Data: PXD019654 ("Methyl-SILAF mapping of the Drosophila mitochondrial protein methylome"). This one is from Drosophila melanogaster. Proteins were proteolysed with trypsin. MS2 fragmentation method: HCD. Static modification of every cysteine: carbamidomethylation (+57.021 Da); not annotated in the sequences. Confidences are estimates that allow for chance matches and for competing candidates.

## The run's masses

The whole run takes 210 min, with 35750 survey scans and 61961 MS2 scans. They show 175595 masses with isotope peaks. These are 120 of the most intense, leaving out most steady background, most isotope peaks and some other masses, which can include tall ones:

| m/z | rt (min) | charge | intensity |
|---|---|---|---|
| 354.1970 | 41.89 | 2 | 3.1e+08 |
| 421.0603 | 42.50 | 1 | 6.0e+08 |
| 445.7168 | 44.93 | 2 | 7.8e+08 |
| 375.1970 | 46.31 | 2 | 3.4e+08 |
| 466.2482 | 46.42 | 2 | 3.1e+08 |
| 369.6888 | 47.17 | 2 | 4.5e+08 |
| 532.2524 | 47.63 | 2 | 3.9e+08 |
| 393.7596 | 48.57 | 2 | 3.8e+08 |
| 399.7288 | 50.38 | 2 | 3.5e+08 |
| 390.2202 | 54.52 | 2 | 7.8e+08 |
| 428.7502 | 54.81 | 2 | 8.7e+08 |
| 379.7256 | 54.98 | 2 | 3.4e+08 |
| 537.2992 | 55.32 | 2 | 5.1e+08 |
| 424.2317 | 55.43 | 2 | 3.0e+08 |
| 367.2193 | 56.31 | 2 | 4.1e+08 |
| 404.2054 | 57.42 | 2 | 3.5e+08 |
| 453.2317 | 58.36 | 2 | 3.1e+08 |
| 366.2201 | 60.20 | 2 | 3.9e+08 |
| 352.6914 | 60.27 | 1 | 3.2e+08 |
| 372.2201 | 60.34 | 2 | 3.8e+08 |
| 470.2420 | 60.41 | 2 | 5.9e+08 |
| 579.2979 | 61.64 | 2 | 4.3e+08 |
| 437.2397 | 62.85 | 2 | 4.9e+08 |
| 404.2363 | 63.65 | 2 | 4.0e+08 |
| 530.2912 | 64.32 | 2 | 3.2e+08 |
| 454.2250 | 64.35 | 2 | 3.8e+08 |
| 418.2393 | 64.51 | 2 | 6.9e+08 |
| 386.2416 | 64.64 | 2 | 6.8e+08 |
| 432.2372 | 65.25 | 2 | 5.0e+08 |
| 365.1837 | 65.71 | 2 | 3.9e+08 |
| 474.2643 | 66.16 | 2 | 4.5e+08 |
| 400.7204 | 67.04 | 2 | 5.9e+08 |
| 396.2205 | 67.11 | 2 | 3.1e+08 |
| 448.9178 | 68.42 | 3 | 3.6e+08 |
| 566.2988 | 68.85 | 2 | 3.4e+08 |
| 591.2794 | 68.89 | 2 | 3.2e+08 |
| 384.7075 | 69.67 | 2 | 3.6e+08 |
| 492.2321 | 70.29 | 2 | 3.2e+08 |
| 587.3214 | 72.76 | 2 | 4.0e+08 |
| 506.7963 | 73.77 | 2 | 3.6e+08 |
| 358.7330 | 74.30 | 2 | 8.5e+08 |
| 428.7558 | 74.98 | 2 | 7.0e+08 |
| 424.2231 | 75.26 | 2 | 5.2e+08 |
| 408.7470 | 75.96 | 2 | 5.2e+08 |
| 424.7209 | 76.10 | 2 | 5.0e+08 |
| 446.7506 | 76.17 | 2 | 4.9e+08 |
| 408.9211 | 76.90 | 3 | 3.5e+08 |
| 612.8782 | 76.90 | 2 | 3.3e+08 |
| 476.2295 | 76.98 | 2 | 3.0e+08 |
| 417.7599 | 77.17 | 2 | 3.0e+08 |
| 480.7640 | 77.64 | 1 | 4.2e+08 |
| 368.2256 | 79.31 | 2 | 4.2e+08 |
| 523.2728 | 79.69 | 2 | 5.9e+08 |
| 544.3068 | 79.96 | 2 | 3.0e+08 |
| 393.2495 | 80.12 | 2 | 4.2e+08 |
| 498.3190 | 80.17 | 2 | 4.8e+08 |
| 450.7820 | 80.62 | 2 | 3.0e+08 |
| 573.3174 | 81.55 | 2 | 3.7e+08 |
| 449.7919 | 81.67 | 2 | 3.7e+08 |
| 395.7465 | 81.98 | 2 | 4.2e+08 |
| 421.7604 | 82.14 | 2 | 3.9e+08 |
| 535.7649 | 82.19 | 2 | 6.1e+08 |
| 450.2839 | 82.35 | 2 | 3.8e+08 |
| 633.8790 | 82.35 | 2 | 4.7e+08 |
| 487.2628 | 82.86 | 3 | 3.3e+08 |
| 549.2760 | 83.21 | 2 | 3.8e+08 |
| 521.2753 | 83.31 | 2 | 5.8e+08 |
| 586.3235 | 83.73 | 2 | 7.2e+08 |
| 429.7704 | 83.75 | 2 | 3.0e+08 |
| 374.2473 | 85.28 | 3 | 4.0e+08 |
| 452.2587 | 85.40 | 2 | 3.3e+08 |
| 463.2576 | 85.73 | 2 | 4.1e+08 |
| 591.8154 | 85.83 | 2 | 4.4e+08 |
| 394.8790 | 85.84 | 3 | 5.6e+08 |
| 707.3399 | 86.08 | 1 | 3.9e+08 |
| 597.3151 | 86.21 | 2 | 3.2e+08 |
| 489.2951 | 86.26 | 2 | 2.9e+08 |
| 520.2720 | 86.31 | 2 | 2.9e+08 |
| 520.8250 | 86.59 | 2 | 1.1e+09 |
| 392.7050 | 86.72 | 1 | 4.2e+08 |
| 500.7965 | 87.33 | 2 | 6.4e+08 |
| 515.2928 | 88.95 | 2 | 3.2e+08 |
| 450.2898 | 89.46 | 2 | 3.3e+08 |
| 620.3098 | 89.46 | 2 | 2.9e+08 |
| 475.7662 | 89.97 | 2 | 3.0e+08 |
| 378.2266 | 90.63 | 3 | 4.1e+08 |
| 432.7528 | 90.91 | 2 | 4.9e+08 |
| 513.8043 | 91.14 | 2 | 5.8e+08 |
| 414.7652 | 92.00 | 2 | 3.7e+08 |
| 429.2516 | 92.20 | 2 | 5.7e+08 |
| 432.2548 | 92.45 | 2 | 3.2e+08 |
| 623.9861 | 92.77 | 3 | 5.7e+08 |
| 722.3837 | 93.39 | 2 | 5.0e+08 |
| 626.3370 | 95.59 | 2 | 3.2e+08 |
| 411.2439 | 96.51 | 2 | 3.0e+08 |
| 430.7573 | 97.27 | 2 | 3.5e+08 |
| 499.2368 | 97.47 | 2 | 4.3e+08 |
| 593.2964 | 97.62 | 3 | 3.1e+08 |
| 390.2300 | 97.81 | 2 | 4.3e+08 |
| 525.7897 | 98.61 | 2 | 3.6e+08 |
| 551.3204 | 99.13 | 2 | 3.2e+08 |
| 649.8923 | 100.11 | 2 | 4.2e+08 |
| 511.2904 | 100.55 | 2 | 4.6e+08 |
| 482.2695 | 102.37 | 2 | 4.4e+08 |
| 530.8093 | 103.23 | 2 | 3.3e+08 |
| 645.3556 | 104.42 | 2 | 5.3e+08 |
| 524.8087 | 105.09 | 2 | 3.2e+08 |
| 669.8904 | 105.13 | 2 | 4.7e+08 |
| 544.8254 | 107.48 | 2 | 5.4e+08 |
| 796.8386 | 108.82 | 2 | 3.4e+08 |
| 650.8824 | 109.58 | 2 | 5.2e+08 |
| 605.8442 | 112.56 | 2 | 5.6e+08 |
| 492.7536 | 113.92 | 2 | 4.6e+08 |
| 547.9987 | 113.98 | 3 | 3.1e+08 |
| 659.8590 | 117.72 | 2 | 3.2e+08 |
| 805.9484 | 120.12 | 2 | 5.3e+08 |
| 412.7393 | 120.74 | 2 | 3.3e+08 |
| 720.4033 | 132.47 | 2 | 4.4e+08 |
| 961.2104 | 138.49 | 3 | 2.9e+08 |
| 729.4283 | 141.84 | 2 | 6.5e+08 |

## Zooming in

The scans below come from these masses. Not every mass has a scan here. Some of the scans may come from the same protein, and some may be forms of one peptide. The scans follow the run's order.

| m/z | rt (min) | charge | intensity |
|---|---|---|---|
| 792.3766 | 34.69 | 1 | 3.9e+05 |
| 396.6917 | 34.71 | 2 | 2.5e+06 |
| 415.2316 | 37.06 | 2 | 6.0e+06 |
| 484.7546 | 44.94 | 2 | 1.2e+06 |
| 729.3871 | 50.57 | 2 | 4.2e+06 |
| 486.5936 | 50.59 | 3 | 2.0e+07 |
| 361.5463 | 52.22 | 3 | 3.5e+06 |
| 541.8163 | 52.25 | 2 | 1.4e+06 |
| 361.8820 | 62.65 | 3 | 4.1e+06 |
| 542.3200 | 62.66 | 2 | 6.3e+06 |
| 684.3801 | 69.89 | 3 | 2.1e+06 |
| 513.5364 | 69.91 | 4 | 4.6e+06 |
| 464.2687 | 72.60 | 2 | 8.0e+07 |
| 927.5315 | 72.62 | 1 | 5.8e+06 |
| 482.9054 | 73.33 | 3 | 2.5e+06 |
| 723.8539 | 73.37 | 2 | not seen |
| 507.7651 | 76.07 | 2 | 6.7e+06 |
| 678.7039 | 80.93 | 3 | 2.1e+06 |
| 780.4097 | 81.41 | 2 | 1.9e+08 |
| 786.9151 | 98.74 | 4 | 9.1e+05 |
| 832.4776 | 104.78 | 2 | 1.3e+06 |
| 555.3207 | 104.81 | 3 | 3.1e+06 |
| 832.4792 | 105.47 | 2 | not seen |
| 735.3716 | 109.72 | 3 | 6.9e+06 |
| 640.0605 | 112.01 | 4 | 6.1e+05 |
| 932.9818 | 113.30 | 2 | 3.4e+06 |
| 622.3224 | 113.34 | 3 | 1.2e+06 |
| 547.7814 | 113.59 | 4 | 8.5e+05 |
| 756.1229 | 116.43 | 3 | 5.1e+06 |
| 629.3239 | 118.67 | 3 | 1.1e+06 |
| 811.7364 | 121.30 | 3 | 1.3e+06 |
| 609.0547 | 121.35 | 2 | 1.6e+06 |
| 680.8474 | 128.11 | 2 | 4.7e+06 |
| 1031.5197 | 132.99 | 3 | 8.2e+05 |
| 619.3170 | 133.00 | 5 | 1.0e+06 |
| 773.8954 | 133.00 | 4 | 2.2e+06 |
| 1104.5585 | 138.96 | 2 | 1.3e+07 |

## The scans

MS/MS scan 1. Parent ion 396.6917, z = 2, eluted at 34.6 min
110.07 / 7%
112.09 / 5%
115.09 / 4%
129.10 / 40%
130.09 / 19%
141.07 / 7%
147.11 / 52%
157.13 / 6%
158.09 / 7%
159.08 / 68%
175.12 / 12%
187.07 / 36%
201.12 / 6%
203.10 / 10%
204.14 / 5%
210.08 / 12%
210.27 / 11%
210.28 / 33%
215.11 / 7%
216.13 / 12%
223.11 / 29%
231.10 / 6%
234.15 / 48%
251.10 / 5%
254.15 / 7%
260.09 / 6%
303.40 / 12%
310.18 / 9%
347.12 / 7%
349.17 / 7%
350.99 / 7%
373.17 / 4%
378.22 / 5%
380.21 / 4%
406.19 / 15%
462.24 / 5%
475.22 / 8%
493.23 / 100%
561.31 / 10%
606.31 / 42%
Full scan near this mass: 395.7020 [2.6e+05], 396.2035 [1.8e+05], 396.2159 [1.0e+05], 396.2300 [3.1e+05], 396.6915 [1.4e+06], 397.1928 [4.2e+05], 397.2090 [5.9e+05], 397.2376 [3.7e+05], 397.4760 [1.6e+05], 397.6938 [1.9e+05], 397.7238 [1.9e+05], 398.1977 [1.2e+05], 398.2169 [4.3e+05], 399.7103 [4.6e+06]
Rank 1: DAISGDSK
Probability correct: 98%
Not ruled out: none
Protein: RE04513p (Ccp84Ag, Q8MRD2)
Annotation: {"y1": 147.11, "y2": 234.15, "y3": 349.17, "y4": 406.19, "y5": 493.23, "y6": 606.31, "b2": 187.07, "y1-H2O": 129.10, "y1-NH3": 130.09, "y2-H2O": 216.13, "y5-H2O": 475.22, "a2": 159.08, "IS internal": 201.12, "SGD internal": 260.09, "SGDS internal": 347.12, "ISGD internal": 373.17}

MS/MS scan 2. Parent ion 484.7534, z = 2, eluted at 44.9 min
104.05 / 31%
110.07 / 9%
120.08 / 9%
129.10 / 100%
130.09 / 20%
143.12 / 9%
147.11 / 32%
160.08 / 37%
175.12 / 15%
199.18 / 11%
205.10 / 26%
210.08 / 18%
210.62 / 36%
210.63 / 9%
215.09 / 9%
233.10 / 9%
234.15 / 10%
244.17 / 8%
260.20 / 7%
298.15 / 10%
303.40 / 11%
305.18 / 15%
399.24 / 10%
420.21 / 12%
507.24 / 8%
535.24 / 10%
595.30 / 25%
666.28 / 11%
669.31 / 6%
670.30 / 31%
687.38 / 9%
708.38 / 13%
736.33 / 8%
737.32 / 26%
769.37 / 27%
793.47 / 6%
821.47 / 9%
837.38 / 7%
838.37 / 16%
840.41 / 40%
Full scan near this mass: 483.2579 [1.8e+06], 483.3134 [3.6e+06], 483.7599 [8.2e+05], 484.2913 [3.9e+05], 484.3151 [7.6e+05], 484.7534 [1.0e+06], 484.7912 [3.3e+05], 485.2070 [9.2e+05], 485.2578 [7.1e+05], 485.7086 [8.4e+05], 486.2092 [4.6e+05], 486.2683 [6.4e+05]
Rank 1: KAVYNSMR
Probability correct: 99%
Not ruled out: none
Protein: Large ribosomal subunit protein uL13m (mRpL13, Q9VJ38)
Annotation: {"y1": 175.12, "y4": 507.24, "y5": 670.30, "y6": 769.37, "y7": 840.41, "imm. M": 104.05}

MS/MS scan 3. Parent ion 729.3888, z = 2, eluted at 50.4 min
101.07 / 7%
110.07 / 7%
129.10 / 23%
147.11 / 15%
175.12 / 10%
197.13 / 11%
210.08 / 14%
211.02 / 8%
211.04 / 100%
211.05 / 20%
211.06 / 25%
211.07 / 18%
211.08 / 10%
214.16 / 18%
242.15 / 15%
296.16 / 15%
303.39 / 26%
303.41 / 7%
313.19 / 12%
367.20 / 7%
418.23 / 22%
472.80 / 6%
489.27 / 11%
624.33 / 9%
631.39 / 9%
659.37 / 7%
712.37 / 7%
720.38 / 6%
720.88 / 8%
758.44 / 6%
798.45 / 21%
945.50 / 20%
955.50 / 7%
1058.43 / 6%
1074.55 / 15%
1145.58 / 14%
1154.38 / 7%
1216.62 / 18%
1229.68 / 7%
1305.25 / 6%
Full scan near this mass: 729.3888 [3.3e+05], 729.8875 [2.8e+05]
Rank 1: QLAAEGEAAKAPSSK
Probability correct: 99%
Not ruled out: none
Protein: NADH dehydrogenase [ubiquinone] 1 alpha subcomplex subunit 7 (ND-B14.5A, O97418)
Annotation: {"y1": 147.11, "y4": 418.23, "y5": 489.27, "y10": 945.50, "y11": 1074.55, "y12": 1145.58, "y13": 1216.62, "b2": 242.15, "b3": 313.19, "y1-H2O": 129.10, "b3-NH3": 296.16, "b4-NH3": 367.20, "a1": 101.07, "a2": 214.16, "prec-H2O^2": 720.38, "prec-H2O^2 13C": 720.88}

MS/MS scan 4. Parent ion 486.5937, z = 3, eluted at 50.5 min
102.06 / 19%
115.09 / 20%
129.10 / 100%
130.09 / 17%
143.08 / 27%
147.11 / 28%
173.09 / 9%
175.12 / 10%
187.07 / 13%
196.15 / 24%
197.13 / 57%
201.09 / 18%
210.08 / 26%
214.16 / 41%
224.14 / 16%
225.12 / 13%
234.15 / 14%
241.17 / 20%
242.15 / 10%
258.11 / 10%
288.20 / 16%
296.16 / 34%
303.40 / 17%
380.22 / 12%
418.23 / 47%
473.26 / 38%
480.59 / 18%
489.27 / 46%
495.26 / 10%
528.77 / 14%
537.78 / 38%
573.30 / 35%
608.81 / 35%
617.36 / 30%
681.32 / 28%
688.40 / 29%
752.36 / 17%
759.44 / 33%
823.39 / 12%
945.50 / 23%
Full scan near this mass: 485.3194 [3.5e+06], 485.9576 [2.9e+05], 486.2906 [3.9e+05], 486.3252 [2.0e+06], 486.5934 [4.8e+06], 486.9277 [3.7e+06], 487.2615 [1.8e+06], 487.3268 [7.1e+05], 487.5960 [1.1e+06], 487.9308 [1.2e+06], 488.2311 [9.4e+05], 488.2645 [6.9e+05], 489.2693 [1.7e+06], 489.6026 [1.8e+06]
Same neutral mass as scan 3, at another charge and at about the same time. Recurring here: that scan's b2, y1, y4, y5 and y10.
Rank 1: QLAAEGEAAKAPSSK
Probability correct: 99%
Not ruled out: none
Protein: NADH dehydrogenase [ubiquinone] 1 alpha subcomplex subunit 7 (ND-B14.5A, O97418)
Annotation: {"y1": 147.11, "y2": 234.15, "y4": 418.23, "y5": 489.27, "y6": 617.36, "y7": 688.40, "y8": 759.44, "y8^2": 380.22, "y10": 945.50, "y10^2": 473.26, "y11^2": 537.78, "y12^2": 573.30, "y13^2": 608.81, "b2": 242.15, "y1-H2O": 129.10, "y1-NH3": 130.09, "y11-H2O^2": 528.77, "b2-H2O": 224.14, "b2-NH3": 225.12, "b3-NH3": 296.16, "b5-H2O": 495.26, "b7-H2O": 681.32, "b8-H2O": 752.36, "b9-H2O": 823.39, "a2": 214.16, "prec-H2O^3": 480.59, "AA-CO internal": 115.09, "AA internal": 143.08, "AE-CO internal": 173.09, "EG internal": 187.07, "AE internal": 201.09, "AEG internal": 258.11, "imm. E": 102.06}

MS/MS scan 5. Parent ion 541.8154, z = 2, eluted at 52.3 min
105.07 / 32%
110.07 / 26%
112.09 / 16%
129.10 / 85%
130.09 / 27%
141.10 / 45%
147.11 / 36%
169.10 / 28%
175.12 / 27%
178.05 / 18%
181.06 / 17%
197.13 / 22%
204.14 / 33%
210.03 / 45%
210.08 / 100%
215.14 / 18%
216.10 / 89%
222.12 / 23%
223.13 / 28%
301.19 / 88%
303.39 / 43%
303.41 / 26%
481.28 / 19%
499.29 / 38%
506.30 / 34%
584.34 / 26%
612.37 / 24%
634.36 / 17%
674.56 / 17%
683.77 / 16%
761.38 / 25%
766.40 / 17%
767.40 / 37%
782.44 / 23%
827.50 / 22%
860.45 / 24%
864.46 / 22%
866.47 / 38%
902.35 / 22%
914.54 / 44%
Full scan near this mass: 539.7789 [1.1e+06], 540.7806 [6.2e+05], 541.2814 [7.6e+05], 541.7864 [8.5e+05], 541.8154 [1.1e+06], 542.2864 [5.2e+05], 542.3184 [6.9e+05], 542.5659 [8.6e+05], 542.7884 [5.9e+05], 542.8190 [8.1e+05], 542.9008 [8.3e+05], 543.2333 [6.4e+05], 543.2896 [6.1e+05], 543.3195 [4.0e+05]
Rank 1: APSSKLPTPGK
Probability correct: 99%
Not ruled out: none
Protein: NADH dehydrogenase [ubiquinone] 1 alpha subcomplex subunit 7 (ND-B14.5A, O97418)
Annotation: {"y1": 147.11, "y2": 204.14, "y3": 301.19, "y5": 499.29, "y6": 612.37, "y8": 827.50, "y9": 914.54, "y10^2": 506.30, "b2": 169.10, "b6": 584.34, "b8": 782.44, "y1-H2O": 129.10, "y1-NH3": 130.09, "y5-H2O": 481.28, "a2": 141.10}

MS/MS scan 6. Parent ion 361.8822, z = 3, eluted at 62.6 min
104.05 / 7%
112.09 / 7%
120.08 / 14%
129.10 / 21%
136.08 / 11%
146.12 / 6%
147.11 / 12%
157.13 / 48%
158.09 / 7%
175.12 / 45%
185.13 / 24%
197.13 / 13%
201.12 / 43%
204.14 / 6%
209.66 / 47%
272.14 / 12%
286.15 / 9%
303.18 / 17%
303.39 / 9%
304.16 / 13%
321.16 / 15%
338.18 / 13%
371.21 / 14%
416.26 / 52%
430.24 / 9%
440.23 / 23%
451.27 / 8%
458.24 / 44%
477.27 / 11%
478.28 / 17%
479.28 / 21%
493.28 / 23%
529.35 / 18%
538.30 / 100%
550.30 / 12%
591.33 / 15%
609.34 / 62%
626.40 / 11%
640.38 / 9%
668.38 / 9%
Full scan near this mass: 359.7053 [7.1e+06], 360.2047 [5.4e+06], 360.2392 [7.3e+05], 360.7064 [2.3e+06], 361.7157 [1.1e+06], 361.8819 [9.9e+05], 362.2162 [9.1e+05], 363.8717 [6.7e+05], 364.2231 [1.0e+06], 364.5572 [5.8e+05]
Rank 1: RDVSPLIQR
Probability correct: 99%
Not ruled out: none
Protein: NADH dehydrogenase [ubiquinone] 1 alpha subcomplex subunit 7 (ND-B14.5A, O97418)
Annotation: {"y1": 175.12, "y2": 303.18, "y3": 416.26, "y4": 529.35, "y5": 626.40, "b2": 272.14, "b3": 371.21, "b4": 458.24, "b6": 668.38, "y1-NH3": 158.09, "y2-NH3": 286.15, "b4-H2O": 440.23, "a4": 430.24, "a6": 640.38, "imm. R-NH3": 112.09}

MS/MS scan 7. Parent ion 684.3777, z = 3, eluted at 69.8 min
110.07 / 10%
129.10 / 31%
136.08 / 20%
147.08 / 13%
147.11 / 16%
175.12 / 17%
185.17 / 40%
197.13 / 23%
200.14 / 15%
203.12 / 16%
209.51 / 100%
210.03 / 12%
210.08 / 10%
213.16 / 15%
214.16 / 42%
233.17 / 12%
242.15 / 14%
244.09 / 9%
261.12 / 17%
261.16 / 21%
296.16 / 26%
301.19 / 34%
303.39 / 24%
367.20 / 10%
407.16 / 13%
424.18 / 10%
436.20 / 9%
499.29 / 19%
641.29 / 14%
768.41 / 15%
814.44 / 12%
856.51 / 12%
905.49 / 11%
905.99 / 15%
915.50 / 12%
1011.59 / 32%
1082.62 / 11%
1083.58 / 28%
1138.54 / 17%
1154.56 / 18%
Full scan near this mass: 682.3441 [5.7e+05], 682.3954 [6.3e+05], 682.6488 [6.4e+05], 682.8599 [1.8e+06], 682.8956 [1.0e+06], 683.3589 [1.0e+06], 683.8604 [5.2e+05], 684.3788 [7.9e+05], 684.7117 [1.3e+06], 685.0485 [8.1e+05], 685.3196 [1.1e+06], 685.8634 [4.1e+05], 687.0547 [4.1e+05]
Compared with scan 3, the neutral mass is about 593.35 Da heavier. Recurring here: scan 3's b2 and y1. Moved by the same mass: scan 3's y4 to 1011.59 (y10 here), y5 to 1082.62 (y11 here).
Rank 1: QLAAEGEAAKAPSSKLPTPGK
Probability correct: 90%
Not ruled out: none
Protein: NADH dehydrogenase [ubiquinone] 1 alpha subcomplex subunit 7 (ND-B14.5A, O97418)
Annotation: {"y1": 147.11, "y3": 301.19, "y5": 499.29, "y10": 1011.59, "y11": 1082.62, "y19^2": 905.49, "b2": 242.15, "y1-H2O": 129.10, "b3-NH3": 296.16, "b4-NH3": 367.20, "b16-NH3^2": 768.41, "b19-H2O^2": 915.50, "a2": 214.16, "y19^2 13C": 905.99}

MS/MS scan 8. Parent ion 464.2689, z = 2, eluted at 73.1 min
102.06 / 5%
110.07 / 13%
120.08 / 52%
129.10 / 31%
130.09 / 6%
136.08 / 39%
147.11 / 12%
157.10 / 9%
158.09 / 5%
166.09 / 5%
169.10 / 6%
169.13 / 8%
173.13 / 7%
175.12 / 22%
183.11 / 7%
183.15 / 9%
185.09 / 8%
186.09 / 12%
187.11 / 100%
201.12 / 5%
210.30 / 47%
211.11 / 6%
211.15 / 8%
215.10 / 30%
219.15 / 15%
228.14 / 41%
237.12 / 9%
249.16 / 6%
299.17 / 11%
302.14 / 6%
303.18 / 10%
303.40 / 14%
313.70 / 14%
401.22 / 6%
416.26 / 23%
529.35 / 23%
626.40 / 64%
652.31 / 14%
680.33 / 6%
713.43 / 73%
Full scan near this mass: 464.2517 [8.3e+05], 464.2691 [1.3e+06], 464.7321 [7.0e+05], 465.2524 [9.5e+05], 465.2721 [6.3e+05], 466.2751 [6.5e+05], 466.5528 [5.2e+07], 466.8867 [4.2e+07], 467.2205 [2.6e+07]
Against scan 6, this peptide measures about 156.10 Da lighter. The peaks in common include that scan's y1, y2, y3, y4 and y5. Shifted by that mass: scan 6's b3 to 215.10 (b2 here), b4 to 302.14 (b3 here).
Rank 1: DVSPLIQR
Probability correct: 99%
Not ruled out: none
Protein: NADH dehydrogenase [ubiquinone] 1 alpha subcomplex subunit 7 (ND-B14.5A, O97418)
Annotation: {"y1": 175.12, "y2": 303.18, "y3": 416.26, "y4": 529.35, "y5": 626.40, "y5^2": 313.70, "y6": 713.43, "b2": 215.10, "b3": 302.14, "y1-NH3": 158.09, "a2": 187.11, "SP-CO internal": 157.10, "PL-CO internal": 183.15, "SP internal": 185.09, "PL internal": 211.15}

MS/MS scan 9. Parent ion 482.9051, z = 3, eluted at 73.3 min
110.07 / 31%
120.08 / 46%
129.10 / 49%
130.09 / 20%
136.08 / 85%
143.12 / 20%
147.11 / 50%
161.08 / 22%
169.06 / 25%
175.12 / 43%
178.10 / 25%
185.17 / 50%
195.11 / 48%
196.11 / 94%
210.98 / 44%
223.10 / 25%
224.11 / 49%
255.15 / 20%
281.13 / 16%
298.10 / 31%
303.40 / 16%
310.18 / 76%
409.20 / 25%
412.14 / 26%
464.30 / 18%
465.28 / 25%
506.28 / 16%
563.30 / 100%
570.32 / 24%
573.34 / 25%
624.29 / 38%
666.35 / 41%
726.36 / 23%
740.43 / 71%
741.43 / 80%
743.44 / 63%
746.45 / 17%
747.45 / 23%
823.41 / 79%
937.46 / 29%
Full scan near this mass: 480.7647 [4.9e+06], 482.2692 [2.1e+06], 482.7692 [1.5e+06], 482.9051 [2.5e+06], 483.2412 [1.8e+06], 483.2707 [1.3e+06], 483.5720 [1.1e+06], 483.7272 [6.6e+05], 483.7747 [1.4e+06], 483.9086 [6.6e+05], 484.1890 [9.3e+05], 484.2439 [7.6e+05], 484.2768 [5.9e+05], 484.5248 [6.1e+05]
Rank 1: IVCHNPYGFSPR
Probability correct: 99%
Not ruled out: none
Protein: 5'-nucleotidase domain-containing protein 1 (Nt5a, Q961B3)
Annotation: {"y1": 175.12, "y4": 506.28, "y5": 563.30, "y6": 726.36, "y7": 823.41, "y8": 937.46, "b5": 624.29, "y2-NH3": 255.15, "a2": 185.17, "CHN internal": 412.14, "imm. H": 110.07, "imm. F": 120.08, "imm. Y": 136.08}

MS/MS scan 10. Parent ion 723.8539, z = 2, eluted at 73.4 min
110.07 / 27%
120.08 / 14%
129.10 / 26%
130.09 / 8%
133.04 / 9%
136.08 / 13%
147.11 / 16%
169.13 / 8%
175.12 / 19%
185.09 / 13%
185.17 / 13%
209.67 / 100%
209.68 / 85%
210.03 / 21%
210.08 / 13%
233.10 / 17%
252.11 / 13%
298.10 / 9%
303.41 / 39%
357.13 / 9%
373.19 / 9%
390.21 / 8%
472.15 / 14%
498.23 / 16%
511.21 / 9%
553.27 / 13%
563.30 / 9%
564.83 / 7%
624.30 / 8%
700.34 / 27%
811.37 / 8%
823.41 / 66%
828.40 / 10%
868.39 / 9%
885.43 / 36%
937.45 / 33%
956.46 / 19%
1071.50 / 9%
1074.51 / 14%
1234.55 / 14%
The same neutral mass as scan 9, in a different charge state and at about the same time. Recurring here: that scan's b5, y1, y5, y7 and y8.
Rank 1: IVCHNPYGFSPR
Probability correct: 99%
Not ruled out: none
Protein: 5'-nucleotidase domain-containing protein 1 (Nt5a, Q961B3)
Annotation: {"y1": 175.12, "y5": 563.30, "y7": 823.41, "y8": 937.45, "y9": 1074.51, "y10": 1234.55, "b3": 373.19, "b5": 624.30, "a2": 185.17, "VCHN internal": 511.21, "imm. H": 110.07, "imm. F": 120.08, "imm. C(cam)": 133.04, "imm. Y": 136.08}
Another precursor seems to contribute: EMNDAGQFYTNR, charge 2, m/z 723.31; its peaks: y3 390.21, y4 553.27, y5 700.34, y6 828.40, y7 885.43, y8 956.46, y9 1071.50

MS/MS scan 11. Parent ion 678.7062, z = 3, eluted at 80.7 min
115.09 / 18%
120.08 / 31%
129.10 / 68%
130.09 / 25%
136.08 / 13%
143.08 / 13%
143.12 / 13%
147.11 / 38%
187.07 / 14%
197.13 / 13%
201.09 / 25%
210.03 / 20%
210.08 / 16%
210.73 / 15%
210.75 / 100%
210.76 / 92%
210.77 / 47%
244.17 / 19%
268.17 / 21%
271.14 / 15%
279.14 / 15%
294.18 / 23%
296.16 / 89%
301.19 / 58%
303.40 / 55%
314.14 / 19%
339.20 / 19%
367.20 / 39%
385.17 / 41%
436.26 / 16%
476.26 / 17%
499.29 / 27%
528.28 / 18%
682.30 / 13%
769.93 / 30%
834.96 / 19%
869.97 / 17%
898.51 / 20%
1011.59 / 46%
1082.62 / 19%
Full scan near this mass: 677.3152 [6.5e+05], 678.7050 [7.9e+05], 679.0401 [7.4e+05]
Against scan 7, the neutral mass is about 17.01 Da lighter. The peaks in common include scan 7's y1, y3, y5, y10 and y11.
Rank 1: [Gln->pyro-Glu]-QLAAEGEAAKAPSSKLPTPGK
Probability correct: 90%
Not ruled out: none
Protein: NADH dehydrogenase [ubiquinone] 1 alpha subcomplex subunit 7 (ND-B14.5A, O97418)
Annotation: {"y1": 147.11, "y3": 301.19, "y5": 499.29, "y10": 1011.59, "y11": 1082.62, "y16^2": 769.93, "y18^2": 869.97, "b3": 296.16, "b4": 367.20, "b7": 682.30, "y1-H2O": 129.10, "y1-NH3": 130.09, "b3-NH3": 279.14, "a2": 197.13, "a3": 268.17, "a4": 339.20}

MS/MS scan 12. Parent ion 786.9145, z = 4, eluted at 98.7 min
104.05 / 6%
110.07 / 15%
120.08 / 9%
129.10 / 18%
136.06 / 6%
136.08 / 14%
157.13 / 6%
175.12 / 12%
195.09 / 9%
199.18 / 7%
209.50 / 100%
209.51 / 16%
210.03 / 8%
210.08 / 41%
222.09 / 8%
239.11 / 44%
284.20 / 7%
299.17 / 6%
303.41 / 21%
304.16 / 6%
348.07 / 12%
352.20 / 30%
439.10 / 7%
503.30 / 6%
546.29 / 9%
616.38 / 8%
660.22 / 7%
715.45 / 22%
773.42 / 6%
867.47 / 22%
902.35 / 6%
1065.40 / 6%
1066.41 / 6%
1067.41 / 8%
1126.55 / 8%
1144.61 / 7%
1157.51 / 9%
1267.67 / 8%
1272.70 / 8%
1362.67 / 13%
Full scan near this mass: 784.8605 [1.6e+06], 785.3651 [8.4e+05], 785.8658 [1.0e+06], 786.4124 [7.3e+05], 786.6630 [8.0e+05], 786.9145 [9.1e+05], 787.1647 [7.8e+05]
Rank 1: THLLGLQKPIYHPMNDCGDHVVLINTR selected as M+3
Probability correct: 55%
Not ruled out: THLLGLQKPIYHPMN[Deamidated]DCGDHVVLINTR selected as M+2 (confidence 5%); other (confidence 40%)
Deamidation and a 13C precursor both add about 1 Da.
Protein: Large ribosomal subunit protein uL13m (mRpL13, Q9VJ38), if the peptide is right
Annotation, assuming the first: {"y1": 175.12, "y4": 503.30, "y5": 616.38, "y6": 715.45, "b2": 239.11, "b3": 352.20, "LLG internal": 284.20, "GLQ internal": 299.17, "imm. M": 104.05, "imm. H": 110.07, "imm. Y": 136.08}

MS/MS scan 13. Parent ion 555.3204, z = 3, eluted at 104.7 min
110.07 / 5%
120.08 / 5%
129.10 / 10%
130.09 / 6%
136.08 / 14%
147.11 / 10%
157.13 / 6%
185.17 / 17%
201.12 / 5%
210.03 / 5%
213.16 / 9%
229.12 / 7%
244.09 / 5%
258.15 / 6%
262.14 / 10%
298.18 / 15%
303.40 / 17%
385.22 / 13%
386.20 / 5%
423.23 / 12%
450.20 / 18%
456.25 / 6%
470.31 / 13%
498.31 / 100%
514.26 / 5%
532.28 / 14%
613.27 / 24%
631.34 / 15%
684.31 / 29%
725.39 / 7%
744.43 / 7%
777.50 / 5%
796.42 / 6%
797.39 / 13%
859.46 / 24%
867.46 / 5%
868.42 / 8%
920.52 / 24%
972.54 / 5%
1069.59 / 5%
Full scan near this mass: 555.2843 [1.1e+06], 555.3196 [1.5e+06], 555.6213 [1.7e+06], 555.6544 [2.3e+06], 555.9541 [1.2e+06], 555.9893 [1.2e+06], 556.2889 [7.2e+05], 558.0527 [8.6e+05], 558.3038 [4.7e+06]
Rank 1: REVLPPIDLVEQQK
Probability correct: 99%
Not ruled out: none
Protein: NADH dehydrogenase [ubiquinone] 1 alpha subcomplex subunit 7 (ND-B14.5A, O97418)
Annotation: {"y1": 147.11, "y4": 532.28, "y5": 631.34, "y6": 744.43, "y7": 859.46, "y8": 972.54, "y9": 1069.59, "b3": 385.22, "b4": 498.31, "b5^2": 298.18, "b8": 920.52, "y1-H2O": 129.10, "y1-NH3": 130.09, "y2-NH3": 258.15, "y3-NH3": 386.20, "y4-H2O": 514.26, "a4": 470.31, "VL-CO internal": 185.17, "EV-CO internal": 201.12, "VL internal": 213.16, "EV internal": 229.12, "PPID internal": 423.23}

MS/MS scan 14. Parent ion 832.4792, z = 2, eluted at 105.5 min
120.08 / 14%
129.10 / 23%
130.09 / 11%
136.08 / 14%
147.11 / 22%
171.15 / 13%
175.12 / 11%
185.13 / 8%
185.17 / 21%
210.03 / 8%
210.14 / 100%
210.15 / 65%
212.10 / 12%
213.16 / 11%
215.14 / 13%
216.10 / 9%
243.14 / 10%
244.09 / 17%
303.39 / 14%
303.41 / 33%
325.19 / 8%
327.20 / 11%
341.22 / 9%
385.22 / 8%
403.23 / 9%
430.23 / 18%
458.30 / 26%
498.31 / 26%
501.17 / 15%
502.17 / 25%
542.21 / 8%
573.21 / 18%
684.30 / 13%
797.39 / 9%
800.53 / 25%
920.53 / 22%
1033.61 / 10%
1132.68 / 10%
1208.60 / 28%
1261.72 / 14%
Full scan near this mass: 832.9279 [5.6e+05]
Same neutral mass as scan 13, at another charge. The peaks in common include scan 13's b3, b4, b8 and y1.
Rank 1: REVLPPIDLVEQQK
Probability correct: 99%
Not ruled out: none
Protein: NADH dehydrogenase [ubiquinone] 1 alpha subcomplex subunit 7 (ND-B14.5A, O97418)
Annotation: {"y1": 147.11, "y3": 403.23, "y7^2": 430.23, "b3": 385.22, "b4": 498.31, "b8": 920.53, "b9": 1033.61, "b10": 1132.68, "b11": 1261.72, "y1-H2O": 129.10, "y1-NH3": 130.09}

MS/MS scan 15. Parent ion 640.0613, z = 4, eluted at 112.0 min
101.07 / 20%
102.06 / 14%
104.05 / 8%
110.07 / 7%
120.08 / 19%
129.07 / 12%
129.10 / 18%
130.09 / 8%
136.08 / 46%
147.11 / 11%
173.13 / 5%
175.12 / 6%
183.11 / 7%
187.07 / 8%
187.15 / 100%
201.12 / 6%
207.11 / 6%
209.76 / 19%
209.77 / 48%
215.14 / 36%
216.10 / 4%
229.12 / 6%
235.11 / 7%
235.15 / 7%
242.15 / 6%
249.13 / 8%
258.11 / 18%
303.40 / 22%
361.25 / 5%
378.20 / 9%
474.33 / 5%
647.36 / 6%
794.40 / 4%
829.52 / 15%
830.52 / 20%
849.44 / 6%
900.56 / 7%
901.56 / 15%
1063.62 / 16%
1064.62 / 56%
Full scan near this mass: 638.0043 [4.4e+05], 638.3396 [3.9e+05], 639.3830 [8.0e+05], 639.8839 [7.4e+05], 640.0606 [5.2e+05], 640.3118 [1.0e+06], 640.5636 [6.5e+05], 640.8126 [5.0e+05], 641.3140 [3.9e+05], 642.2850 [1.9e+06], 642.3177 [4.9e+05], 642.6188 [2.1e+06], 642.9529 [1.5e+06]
Rank 1: AGEVYSQGNWHQLHTAMAGMLQK
Probability correct: 60%
Not ruled out: other (confidence 40%)
Protein: 5'-nucleotidase domain-containing protein 1 (Nt5a, Q961B3), if the peptide is right
Annotation: {"y1": 147.11, "y6": 647.36, "y8": 849.44, "b2": 129.07, "b3": 258.11, "y1-H2O": 129.10, "y1-NH3": 130.09, "a2": 101.07, "imm. E": 102.06, "imm. M": 104.05, "imm. H": 110.07, "imm. Y": 136.08}
Another precursor seems to contribute: TIYAGNAILTLK, charge 2, m/z 639.38; its peaks: b2 215.14, y3 361.25, b3 378.20, y4 474.33, y8 829.52, y9 900.56, y10 1063.62

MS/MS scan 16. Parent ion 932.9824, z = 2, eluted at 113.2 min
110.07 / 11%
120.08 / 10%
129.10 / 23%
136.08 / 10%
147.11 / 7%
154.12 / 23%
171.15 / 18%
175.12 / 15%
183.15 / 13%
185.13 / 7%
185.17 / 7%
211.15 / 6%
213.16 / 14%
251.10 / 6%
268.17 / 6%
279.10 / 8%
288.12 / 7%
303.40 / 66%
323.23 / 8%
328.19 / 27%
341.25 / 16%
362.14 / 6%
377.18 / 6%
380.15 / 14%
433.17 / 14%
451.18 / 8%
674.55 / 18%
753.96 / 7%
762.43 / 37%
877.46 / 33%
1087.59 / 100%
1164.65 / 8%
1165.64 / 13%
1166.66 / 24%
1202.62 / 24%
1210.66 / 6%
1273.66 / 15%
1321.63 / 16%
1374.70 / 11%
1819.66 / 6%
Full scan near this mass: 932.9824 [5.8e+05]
Rank 1: IVDYTADPIN[Deamidated]GFNAVVR
Probability correct: 99%
Not ruled out: none
Protein: RE04513p (Ccp84Ag, Q8MRD2)
Annotation: {"y1": 175.12, "y7": 762.43, "y8": 877.46, "y10": 1087.59, "y11": 1202.62, "y12": 1273.66, "y13": 1374.70, "b2": 213.16, "b3": 328.19, "a2": 185.17, "PI-CO internal": 183.15, "PI internal": 211.15, "DY-CO internal": 251.10, "DY internal": 279.10, "TAD internal": 288.12, "DYT-H2O internal": 362.14, "DYT internal": 380.15, "DYTA internal": 451.18, "imm. F": 120.08, "imm. Y": 136.08}

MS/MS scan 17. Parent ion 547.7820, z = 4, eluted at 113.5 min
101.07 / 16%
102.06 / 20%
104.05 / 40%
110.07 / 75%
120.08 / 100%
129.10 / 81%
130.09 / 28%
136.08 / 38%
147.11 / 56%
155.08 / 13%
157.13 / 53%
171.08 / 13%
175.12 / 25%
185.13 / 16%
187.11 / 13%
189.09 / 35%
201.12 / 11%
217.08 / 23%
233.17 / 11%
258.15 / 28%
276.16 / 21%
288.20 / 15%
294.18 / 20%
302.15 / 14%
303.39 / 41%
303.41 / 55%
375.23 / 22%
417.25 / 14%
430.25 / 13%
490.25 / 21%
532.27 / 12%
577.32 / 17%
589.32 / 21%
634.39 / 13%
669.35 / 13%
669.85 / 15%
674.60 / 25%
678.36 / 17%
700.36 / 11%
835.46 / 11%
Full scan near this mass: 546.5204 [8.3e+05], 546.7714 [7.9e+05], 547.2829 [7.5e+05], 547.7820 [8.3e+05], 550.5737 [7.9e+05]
Rank 1: KPGFFTMQRPFMQVDVEK selected as M+3
Probability correct: 95%
Not ruled out: none
Protein: 5'-nucleotidase domain-containing protein 1 (Nt5a, Q961B3)
Annotation: {"y1": 147.11, "y2": 276.16, "y3": 375.23, "y4": 490.25, "y5": 589.32, "b4": 430.25, "b5": 577.32, "b6": 678.36, "b11^2": 669.35, "y1-H2O": 129.10, "y1-NH3": 130.09, "y2-H2O": 258.15, "y6-NH3": 700.36, "PGF internal": 302.15, "RPFM internal": 532.27, "imm. Q": 101.07, "imm. E": 102.06, "imm. M": 104.05, "imm. F": 120.08, "b11^2 13C": 669.85}

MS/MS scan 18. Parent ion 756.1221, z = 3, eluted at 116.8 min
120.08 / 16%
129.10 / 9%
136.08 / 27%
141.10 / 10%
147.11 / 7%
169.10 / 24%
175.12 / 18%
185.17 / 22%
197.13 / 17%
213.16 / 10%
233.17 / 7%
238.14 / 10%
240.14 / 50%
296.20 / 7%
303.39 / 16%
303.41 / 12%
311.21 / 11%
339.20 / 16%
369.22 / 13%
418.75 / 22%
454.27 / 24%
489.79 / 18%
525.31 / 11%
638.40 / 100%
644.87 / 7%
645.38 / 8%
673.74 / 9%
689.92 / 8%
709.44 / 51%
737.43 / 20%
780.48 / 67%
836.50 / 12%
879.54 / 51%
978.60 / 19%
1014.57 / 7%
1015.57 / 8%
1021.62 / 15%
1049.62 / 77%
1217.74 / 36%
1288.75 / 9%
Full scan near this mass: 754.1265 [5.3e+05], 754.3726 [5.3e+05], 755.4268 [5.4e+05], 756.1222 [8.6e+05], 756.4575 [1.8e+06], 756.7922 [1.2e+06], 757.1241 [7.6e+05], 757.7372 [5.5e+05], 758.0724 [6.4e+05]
Rank 1: REPLVAAVAAAPAAVVAAPAPVVR
Probability correct: 90%
Not ruled out: none
Protein: RE04513p (Ccp84Ag, Q8MRD2)
Annotation: {"y1": 175.12, "y6": 638.40, "y7": 709.44, "y8": 780.48, "y9": 879.54, "y13": 1217.74, "b7": 737.43, "b7^2": 369.22, "b8": 836.50, "b8^2": 418.75, "b9^2": 454.27, "b10^2": 489.79, "b11": 1049.62, "b11^2": 525.31, "b14": 1288.75, "b14^2": 644.87, "b4-NH3^2": 240.14, "a11": 1021.62, "AP-CO internal": 141.10, "AP internal": 169.10, "LV-CO internal": 185.17, "PV internal": 197.13, "LV internal": 213.16, "PVV internal": 296.20, "PAAV internal": 339.20, "b14^2 13C": 645.38}

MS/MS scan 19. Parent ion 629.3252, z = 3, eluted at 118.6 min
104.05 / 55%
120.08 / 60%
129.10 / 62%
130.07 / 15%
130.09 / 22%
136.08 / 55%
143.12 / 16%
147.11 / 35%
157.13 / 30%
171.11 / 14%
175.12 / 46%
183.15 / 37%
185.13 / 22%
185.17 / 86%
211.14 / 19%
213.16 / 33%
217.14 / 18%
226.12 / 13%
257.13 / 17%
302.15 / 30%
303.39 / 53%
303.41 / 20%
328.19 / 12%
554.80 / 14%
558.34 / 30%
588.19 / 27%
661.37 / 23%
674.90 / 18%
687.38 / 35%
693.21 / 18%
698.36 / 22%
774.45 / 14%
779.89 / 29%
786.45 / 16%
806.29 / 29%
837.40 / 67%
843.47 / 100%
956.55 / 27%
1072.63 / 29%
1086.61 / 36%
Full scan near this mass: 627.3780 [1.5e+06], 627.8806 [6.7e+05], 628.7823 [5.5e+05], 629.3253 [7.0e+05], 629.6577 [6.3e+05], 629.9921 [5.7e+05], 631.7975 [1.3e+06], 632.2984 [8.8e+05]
Rank 1: IVDYTADPINGFNAVVR and a sodium ion in place of a proton (+21.982 Da), position not fixed by the fragments
Probability correct: 40%
Not ruled out: other (confidence 60%)
Protein: RE04513p (Ccp84Ag, Q8MRD2), if the peptide is right
Annotation: {"y1": 175.12, "y5": 558.34, "y10": 1086.61, "y13^2": 698.36, "y14^2": 779.89, "y15^2": 837.40, "b2": 213.16, "b3": 328.19, "a2": 185.17, "imm. F": 120.08, "imm. Y": 136.08}

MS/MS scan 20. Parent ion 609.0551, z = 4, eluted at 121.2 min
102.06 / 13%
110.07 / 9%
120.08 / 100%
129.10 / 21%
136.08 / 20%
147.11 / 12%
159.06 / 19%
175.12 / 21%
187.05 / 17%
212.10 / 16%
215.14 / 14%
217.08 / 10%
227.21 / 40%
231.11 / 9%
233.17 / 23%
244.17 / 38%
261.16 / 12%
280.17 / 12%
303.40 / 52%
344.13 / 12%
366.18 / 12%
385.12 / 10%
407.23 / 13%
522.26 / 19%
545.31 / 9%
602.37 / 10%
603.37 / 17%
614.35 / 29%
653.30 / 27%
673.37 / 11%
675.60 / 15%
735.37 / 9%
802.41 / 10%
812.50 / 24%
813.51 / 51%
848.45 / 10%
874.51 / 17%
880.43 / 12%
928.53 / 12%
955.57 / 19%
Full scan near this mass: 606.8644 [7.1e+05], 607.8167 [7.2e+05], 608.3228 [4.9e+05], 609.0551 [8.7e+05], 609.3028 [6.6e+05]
Rank 1: LDHIDKETLENFPNIMDYPK selected as M+1
Probability correct: 90%
Not ruled out: none
Protein: Large ribosomal subunit protein uL13m (mRpL13, Q9VJ38)
Annotation: {"y1": 147.11, "y2": 244.17, "y3": 407.23, "y4": 522.26, "y5": 653.30, "y7": 880.43, "y18^3": 735.37, "b3": 366.18, "y1-H2O": 129.10, "imm. E": 102.06, "imm. H": 110.07, "imm. F": 120.08, "imm. Y": 136.08}

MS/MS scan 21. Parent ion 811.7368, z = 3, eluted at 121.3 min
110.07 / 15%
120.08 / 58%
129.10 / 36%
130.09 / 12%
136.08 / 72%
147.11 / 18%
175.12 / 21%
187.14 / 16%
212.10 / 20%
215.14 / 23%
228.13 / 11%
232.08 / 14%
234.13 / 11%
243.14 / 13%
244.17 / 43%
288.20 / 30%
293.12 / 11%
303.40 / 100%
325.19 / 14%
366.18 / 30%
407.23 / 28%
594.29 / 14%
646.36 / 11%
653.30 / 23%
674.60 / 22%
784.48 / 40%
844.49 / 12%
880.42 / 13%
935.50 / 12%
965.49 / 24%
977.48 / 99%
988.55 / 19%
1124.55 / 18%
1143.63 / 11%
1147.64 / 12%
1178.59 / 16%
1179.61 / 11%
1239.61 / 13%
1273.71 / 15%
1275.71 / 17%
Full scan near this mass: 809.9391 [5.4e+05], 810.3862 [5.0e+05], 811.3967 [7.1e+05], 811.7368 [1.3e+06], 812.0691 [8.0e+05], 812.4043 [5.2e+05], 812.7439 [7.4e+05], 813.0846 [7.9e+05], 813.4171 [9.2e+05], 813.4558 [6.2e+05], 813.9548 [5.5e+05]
Rank 1: LDHIDKETLENFPNIMDYPK selected as M+1
Probability correct: 90%
Not ruled out: none
Protein: Large ribosomal subunit protein uL13m (mRpL13, Q9VJ38)
Annotation: {"y1": 147.11, "y2": 244.17, "y3": 407.23, "y5": 653.30, "y7": 880.42, "y8": 977.48, "y9": 1124.55, "b3": 366.18, "b5": 594.29, "y1-H2O": 129.10, "y1-NH3": 130.09, "TL-CO internal": 187.14, "PN internal": 212.10, "TL internal": 215.14, "NI internal": 228.13, "LE internal": 243.14, "PNI internal": 325.19, "imm. H": 110.07, "imm. F": 120.08, "imm. Y": 136.08}

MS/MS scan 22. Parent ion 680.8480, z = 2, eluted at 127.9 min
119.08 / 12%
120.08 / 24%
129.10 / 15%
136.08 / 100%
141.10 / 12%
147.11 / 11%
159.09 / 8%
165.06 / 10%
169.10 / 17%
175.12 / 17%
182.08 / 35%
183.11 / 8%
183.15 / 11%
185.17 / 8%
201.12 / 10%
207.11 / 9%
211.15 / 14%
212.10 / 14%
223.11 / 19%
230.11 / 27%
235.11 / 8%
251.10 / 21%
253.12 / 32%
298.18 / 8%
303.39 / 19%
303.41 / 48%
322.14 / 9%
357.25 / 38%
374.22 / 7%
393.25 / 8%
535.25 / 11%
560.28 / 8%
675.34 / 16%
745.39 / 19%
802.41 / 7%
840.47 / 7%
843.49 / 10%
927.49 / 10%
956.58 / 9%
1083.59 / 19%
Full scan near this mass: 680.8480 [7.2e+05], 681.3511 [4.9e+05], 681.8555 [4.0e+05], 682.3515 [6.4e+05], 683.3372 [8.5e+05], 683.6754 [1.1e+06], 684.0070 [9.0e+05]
Rank 1: TQFASPLISYAY
Probability correct: 90%
Not ruled out: none
Protein: RE04513p (Ccp84Ag, Q8MRD2)
Annotation: {"y1": 182.08, "y2": 253.12, "b2": 230.11, "b5": 535.25, "b7": 745.39, "y2-H2O": 235.11, "b2-H2O": 212.10, "b8-H2O": 840.47, "b9-H2O": 927.49, "IS-H2O internal": 183.11, "PL-CO internal": 183.15, "IS internal": 201.12, "PL internal": 211.15, "SY-CO internal": 223.11, "SY internal": 251.10, "SPL internal": 298.18, "SYA internal": 322.14, "imm. F": 120.08, "imm. Y": 136.08}

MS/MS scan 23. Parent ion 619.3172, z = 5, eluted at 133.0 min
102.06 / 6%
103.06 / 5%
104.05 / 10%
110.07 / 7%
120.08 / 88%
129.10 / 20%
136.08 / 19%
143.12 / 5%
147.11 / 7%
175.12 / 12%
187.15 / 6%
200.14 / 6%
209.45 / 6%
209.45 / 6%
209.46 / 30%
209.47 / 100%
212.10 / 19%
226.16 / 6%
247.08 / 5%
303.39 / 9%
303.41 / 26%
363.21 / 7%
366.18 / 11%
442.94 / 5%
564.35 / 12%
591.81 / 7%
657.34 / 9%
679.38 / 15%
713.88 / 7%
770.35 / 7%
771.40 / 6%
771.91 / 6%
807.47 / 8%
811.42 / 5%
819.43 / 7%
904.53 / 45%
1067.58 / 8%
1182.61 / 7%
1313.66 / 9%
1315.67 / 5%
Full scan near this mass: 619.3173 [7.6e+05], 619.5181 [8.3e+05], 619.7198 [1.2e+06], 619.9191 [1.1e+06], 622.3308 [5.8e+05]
Rank 1: LDHIDKETLENFPNIMDYPKDYILR
Probability correct: 90%
Not ruled out: none
Protein: Large ribosomal subunit protein uL13m (mRpL13, Q9VJ38)
Annotation: {"y1": 175.12, "y4": 564.35, "y5": 679.38, "y6": 807.47, "y7": 904.53, "y8": 1067.58, "y9": 1182.61, "y9^2": 591.81, "y10": 1313.66, "y10^2": 657.34, "y11^2": 713.88, "y13^2": 819.43, "b3": 366.18, "PN internal": 212.10, "PK internal": 226.16, "MD internal": 247.08, "imm. E": 102.06, "imm. M": 104.05, "imm. H": 110.07, "imm. F": 120.08, "imm. Y": 136.08}

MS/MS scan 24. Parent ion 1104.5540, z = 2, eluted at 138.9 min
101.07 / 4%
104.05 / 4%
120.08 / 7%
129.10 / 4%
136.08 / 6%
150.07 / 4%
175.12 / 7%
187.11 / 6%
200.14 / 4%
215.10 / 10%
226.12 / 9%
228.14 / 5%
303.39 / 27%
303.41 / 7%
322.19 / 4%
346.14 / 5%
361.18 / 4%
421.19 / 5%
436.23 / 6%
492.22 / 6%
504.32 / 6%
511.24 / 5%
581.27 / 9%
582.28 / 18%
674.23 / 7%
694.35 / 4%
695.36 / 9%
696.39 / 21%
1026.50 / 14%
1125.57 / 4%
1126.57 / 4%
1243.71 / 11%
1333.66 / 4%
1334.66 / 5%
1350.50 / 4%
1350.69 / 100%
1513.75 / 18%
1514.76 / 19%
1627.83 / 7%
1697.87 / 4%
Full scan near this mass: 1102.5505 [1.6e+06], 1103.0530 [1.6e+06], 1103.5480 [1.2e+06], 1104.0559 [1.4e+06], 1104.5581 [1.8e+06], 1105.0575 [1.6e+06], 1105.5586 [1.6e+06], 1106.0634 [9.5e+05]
Rank 1: unidentified

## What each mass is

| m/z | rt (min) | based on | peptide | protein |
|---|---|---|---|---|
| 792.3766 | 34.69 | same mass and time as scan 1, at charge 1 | DAISGDSK | Ccp84Ag |
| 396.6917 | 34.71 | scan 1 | DAISGDSK | Ccp84Ag |
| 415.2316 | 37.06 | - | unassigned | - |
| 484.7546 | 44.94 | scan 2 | KAVYNSMR | mRpL13 |
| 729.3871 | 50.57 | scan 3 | QLAAEGEAAKAPSSK | ND-B14.5A |
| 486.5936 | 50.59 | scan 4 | QLAAEGEAAKAPSSK | ND-B14.5A |
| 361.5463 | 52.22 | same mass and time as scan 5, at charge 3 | APSSKLPTPGK | ND-B14.5A |
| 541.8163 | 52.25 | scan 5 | APSSKLPTPGK | ND-B14.5A |
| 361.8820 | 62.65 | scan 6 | RDVSPLIQR | ND-B14.5A |
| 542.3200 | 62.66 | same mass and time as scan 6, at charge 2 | RDVSPLIQR | ND-B14.5A |
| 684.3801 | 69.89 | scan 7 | QLAAEGEAAKAPSSKLPTPGK | ND-B14.5A |
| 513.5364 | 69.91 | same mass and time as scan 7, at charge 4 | QLAAEGEAAKAPSSKLPTPGK | ND-B14.5A |
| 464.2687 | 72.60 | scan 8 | DVSPLIQR | ND-B14.5A |
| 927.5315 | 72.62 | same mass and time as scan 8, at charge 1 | DVSPLIQR | ND-B14.5A |
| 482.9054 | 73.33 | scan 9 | IVCHNPYGFSPR | Nt5a |
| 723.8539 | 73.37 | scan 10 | IVCHNPYGFSPR | Nt5a |
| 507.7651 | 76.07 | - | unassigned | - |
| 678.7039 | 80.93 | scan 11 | [Gln->pyro-Glu]-QLAAEGEAAKAPSSKLPTPGK | ND-B14.5A |
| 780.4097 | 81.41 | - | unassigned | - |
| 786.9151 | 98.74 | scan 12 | THLLGLQKPIYHPMNDCGDHVVLINTR selected as M+3 (uncertain) | mRpL13, if the peptide is right |
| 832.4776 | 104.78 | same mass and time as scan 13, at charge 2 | REVLPPIDLVEQQK | ND-B14.5A |
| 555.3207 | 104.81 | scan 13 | REVLPPIDLVEQQK | ND-B14.5A |
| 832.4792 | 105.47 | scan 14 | REVLPPIDLVEQQK | ND-B14.5A |
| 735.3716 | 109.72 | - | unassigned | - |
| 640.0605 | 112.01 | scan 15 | AGEVYSQGNWHQLHTAMAGMLQK (uncertain) | Nt5a, if the peptide is right |
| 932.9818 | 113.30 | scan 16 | IVDYTADPIN[Deamidated]GFNAVVR | Ccp84Ag |
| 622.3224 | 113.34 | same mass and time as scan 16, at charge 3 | IVDYTADPIN[Deamidated]GFNAVVR | Ccp84Ag |
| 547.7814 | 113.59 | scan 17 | KPGFFTMQRPFMQVDVEK selected as M+3 | Nt5a |
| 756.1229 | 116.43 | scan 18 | REPLVAAVAAAPAAVVAAPAPVVR | Ccp84Ag |
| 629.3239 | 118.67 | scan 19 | IVDYTADPINGFNAVVR and a sodium ion in place of a proton (+21.982 Da), position not fixed by the fragments (only a guess) | Ccp84Ag, if the peptide is right |
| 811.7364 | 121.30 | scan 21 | LDHIDKETLENFPNIMDYPK selected as M+1 | mRpL13 |
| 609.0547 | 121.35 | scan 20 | LDHIDKETLENFPNIMDYPK selected as M+1 | mRpL13 |
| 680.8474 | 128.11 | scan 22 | TQFASPLISYAY | Ccp84Ag |
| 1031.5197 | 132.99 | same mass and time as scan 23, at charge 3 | LDHIDKETLENFPNIMDYPKDYILR | mRpL13 |
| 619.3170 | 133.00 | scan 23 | LDHIDKETLENFPNIMDYPKDYILR | mRpL13 |
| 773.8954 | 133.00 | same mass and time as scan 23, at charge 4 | LDHIDKETLENFPNIMDYPKDYILR | mRpL13 |
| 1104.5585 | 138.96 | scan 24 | unassigned | - |

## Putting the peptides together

- Scans 1, 16, 18 and 22: 4 peptides of RE04513p (Ccp84Ag, Q8MRD2). These scans cover residues 65-72, 98-138 and 195-206 of its 206 residues. Scan 19 may belong here too.
- Scans 2, 20, 21 and 23: 3 peptides of Large ribosomal subunit protein uL13m (mRpL13, Q9VJ38). These scans cover residues 105-112 and 154-178 of its 178 residues. Scan 12 may belong here too.
- Scans 3, 4, 5, 6, 7, 8, 11, 13 and 14: 6 peptides of NADH dehydrogenase [ubiquinone] 1 alpha subcomplex subunit 7 (ND-B14.5A, O97418). These scans cover residues 6-14 and 64-98 of its 103 residues.
- Scans 9, 10 and 17: 2 peptides of 5'-nucleotidase domain-containing protein 1 (Nt5a, Q961B3). These scans cover residues 361-378 and 507-518 of its 534 residues. Scan 15 may belong here too.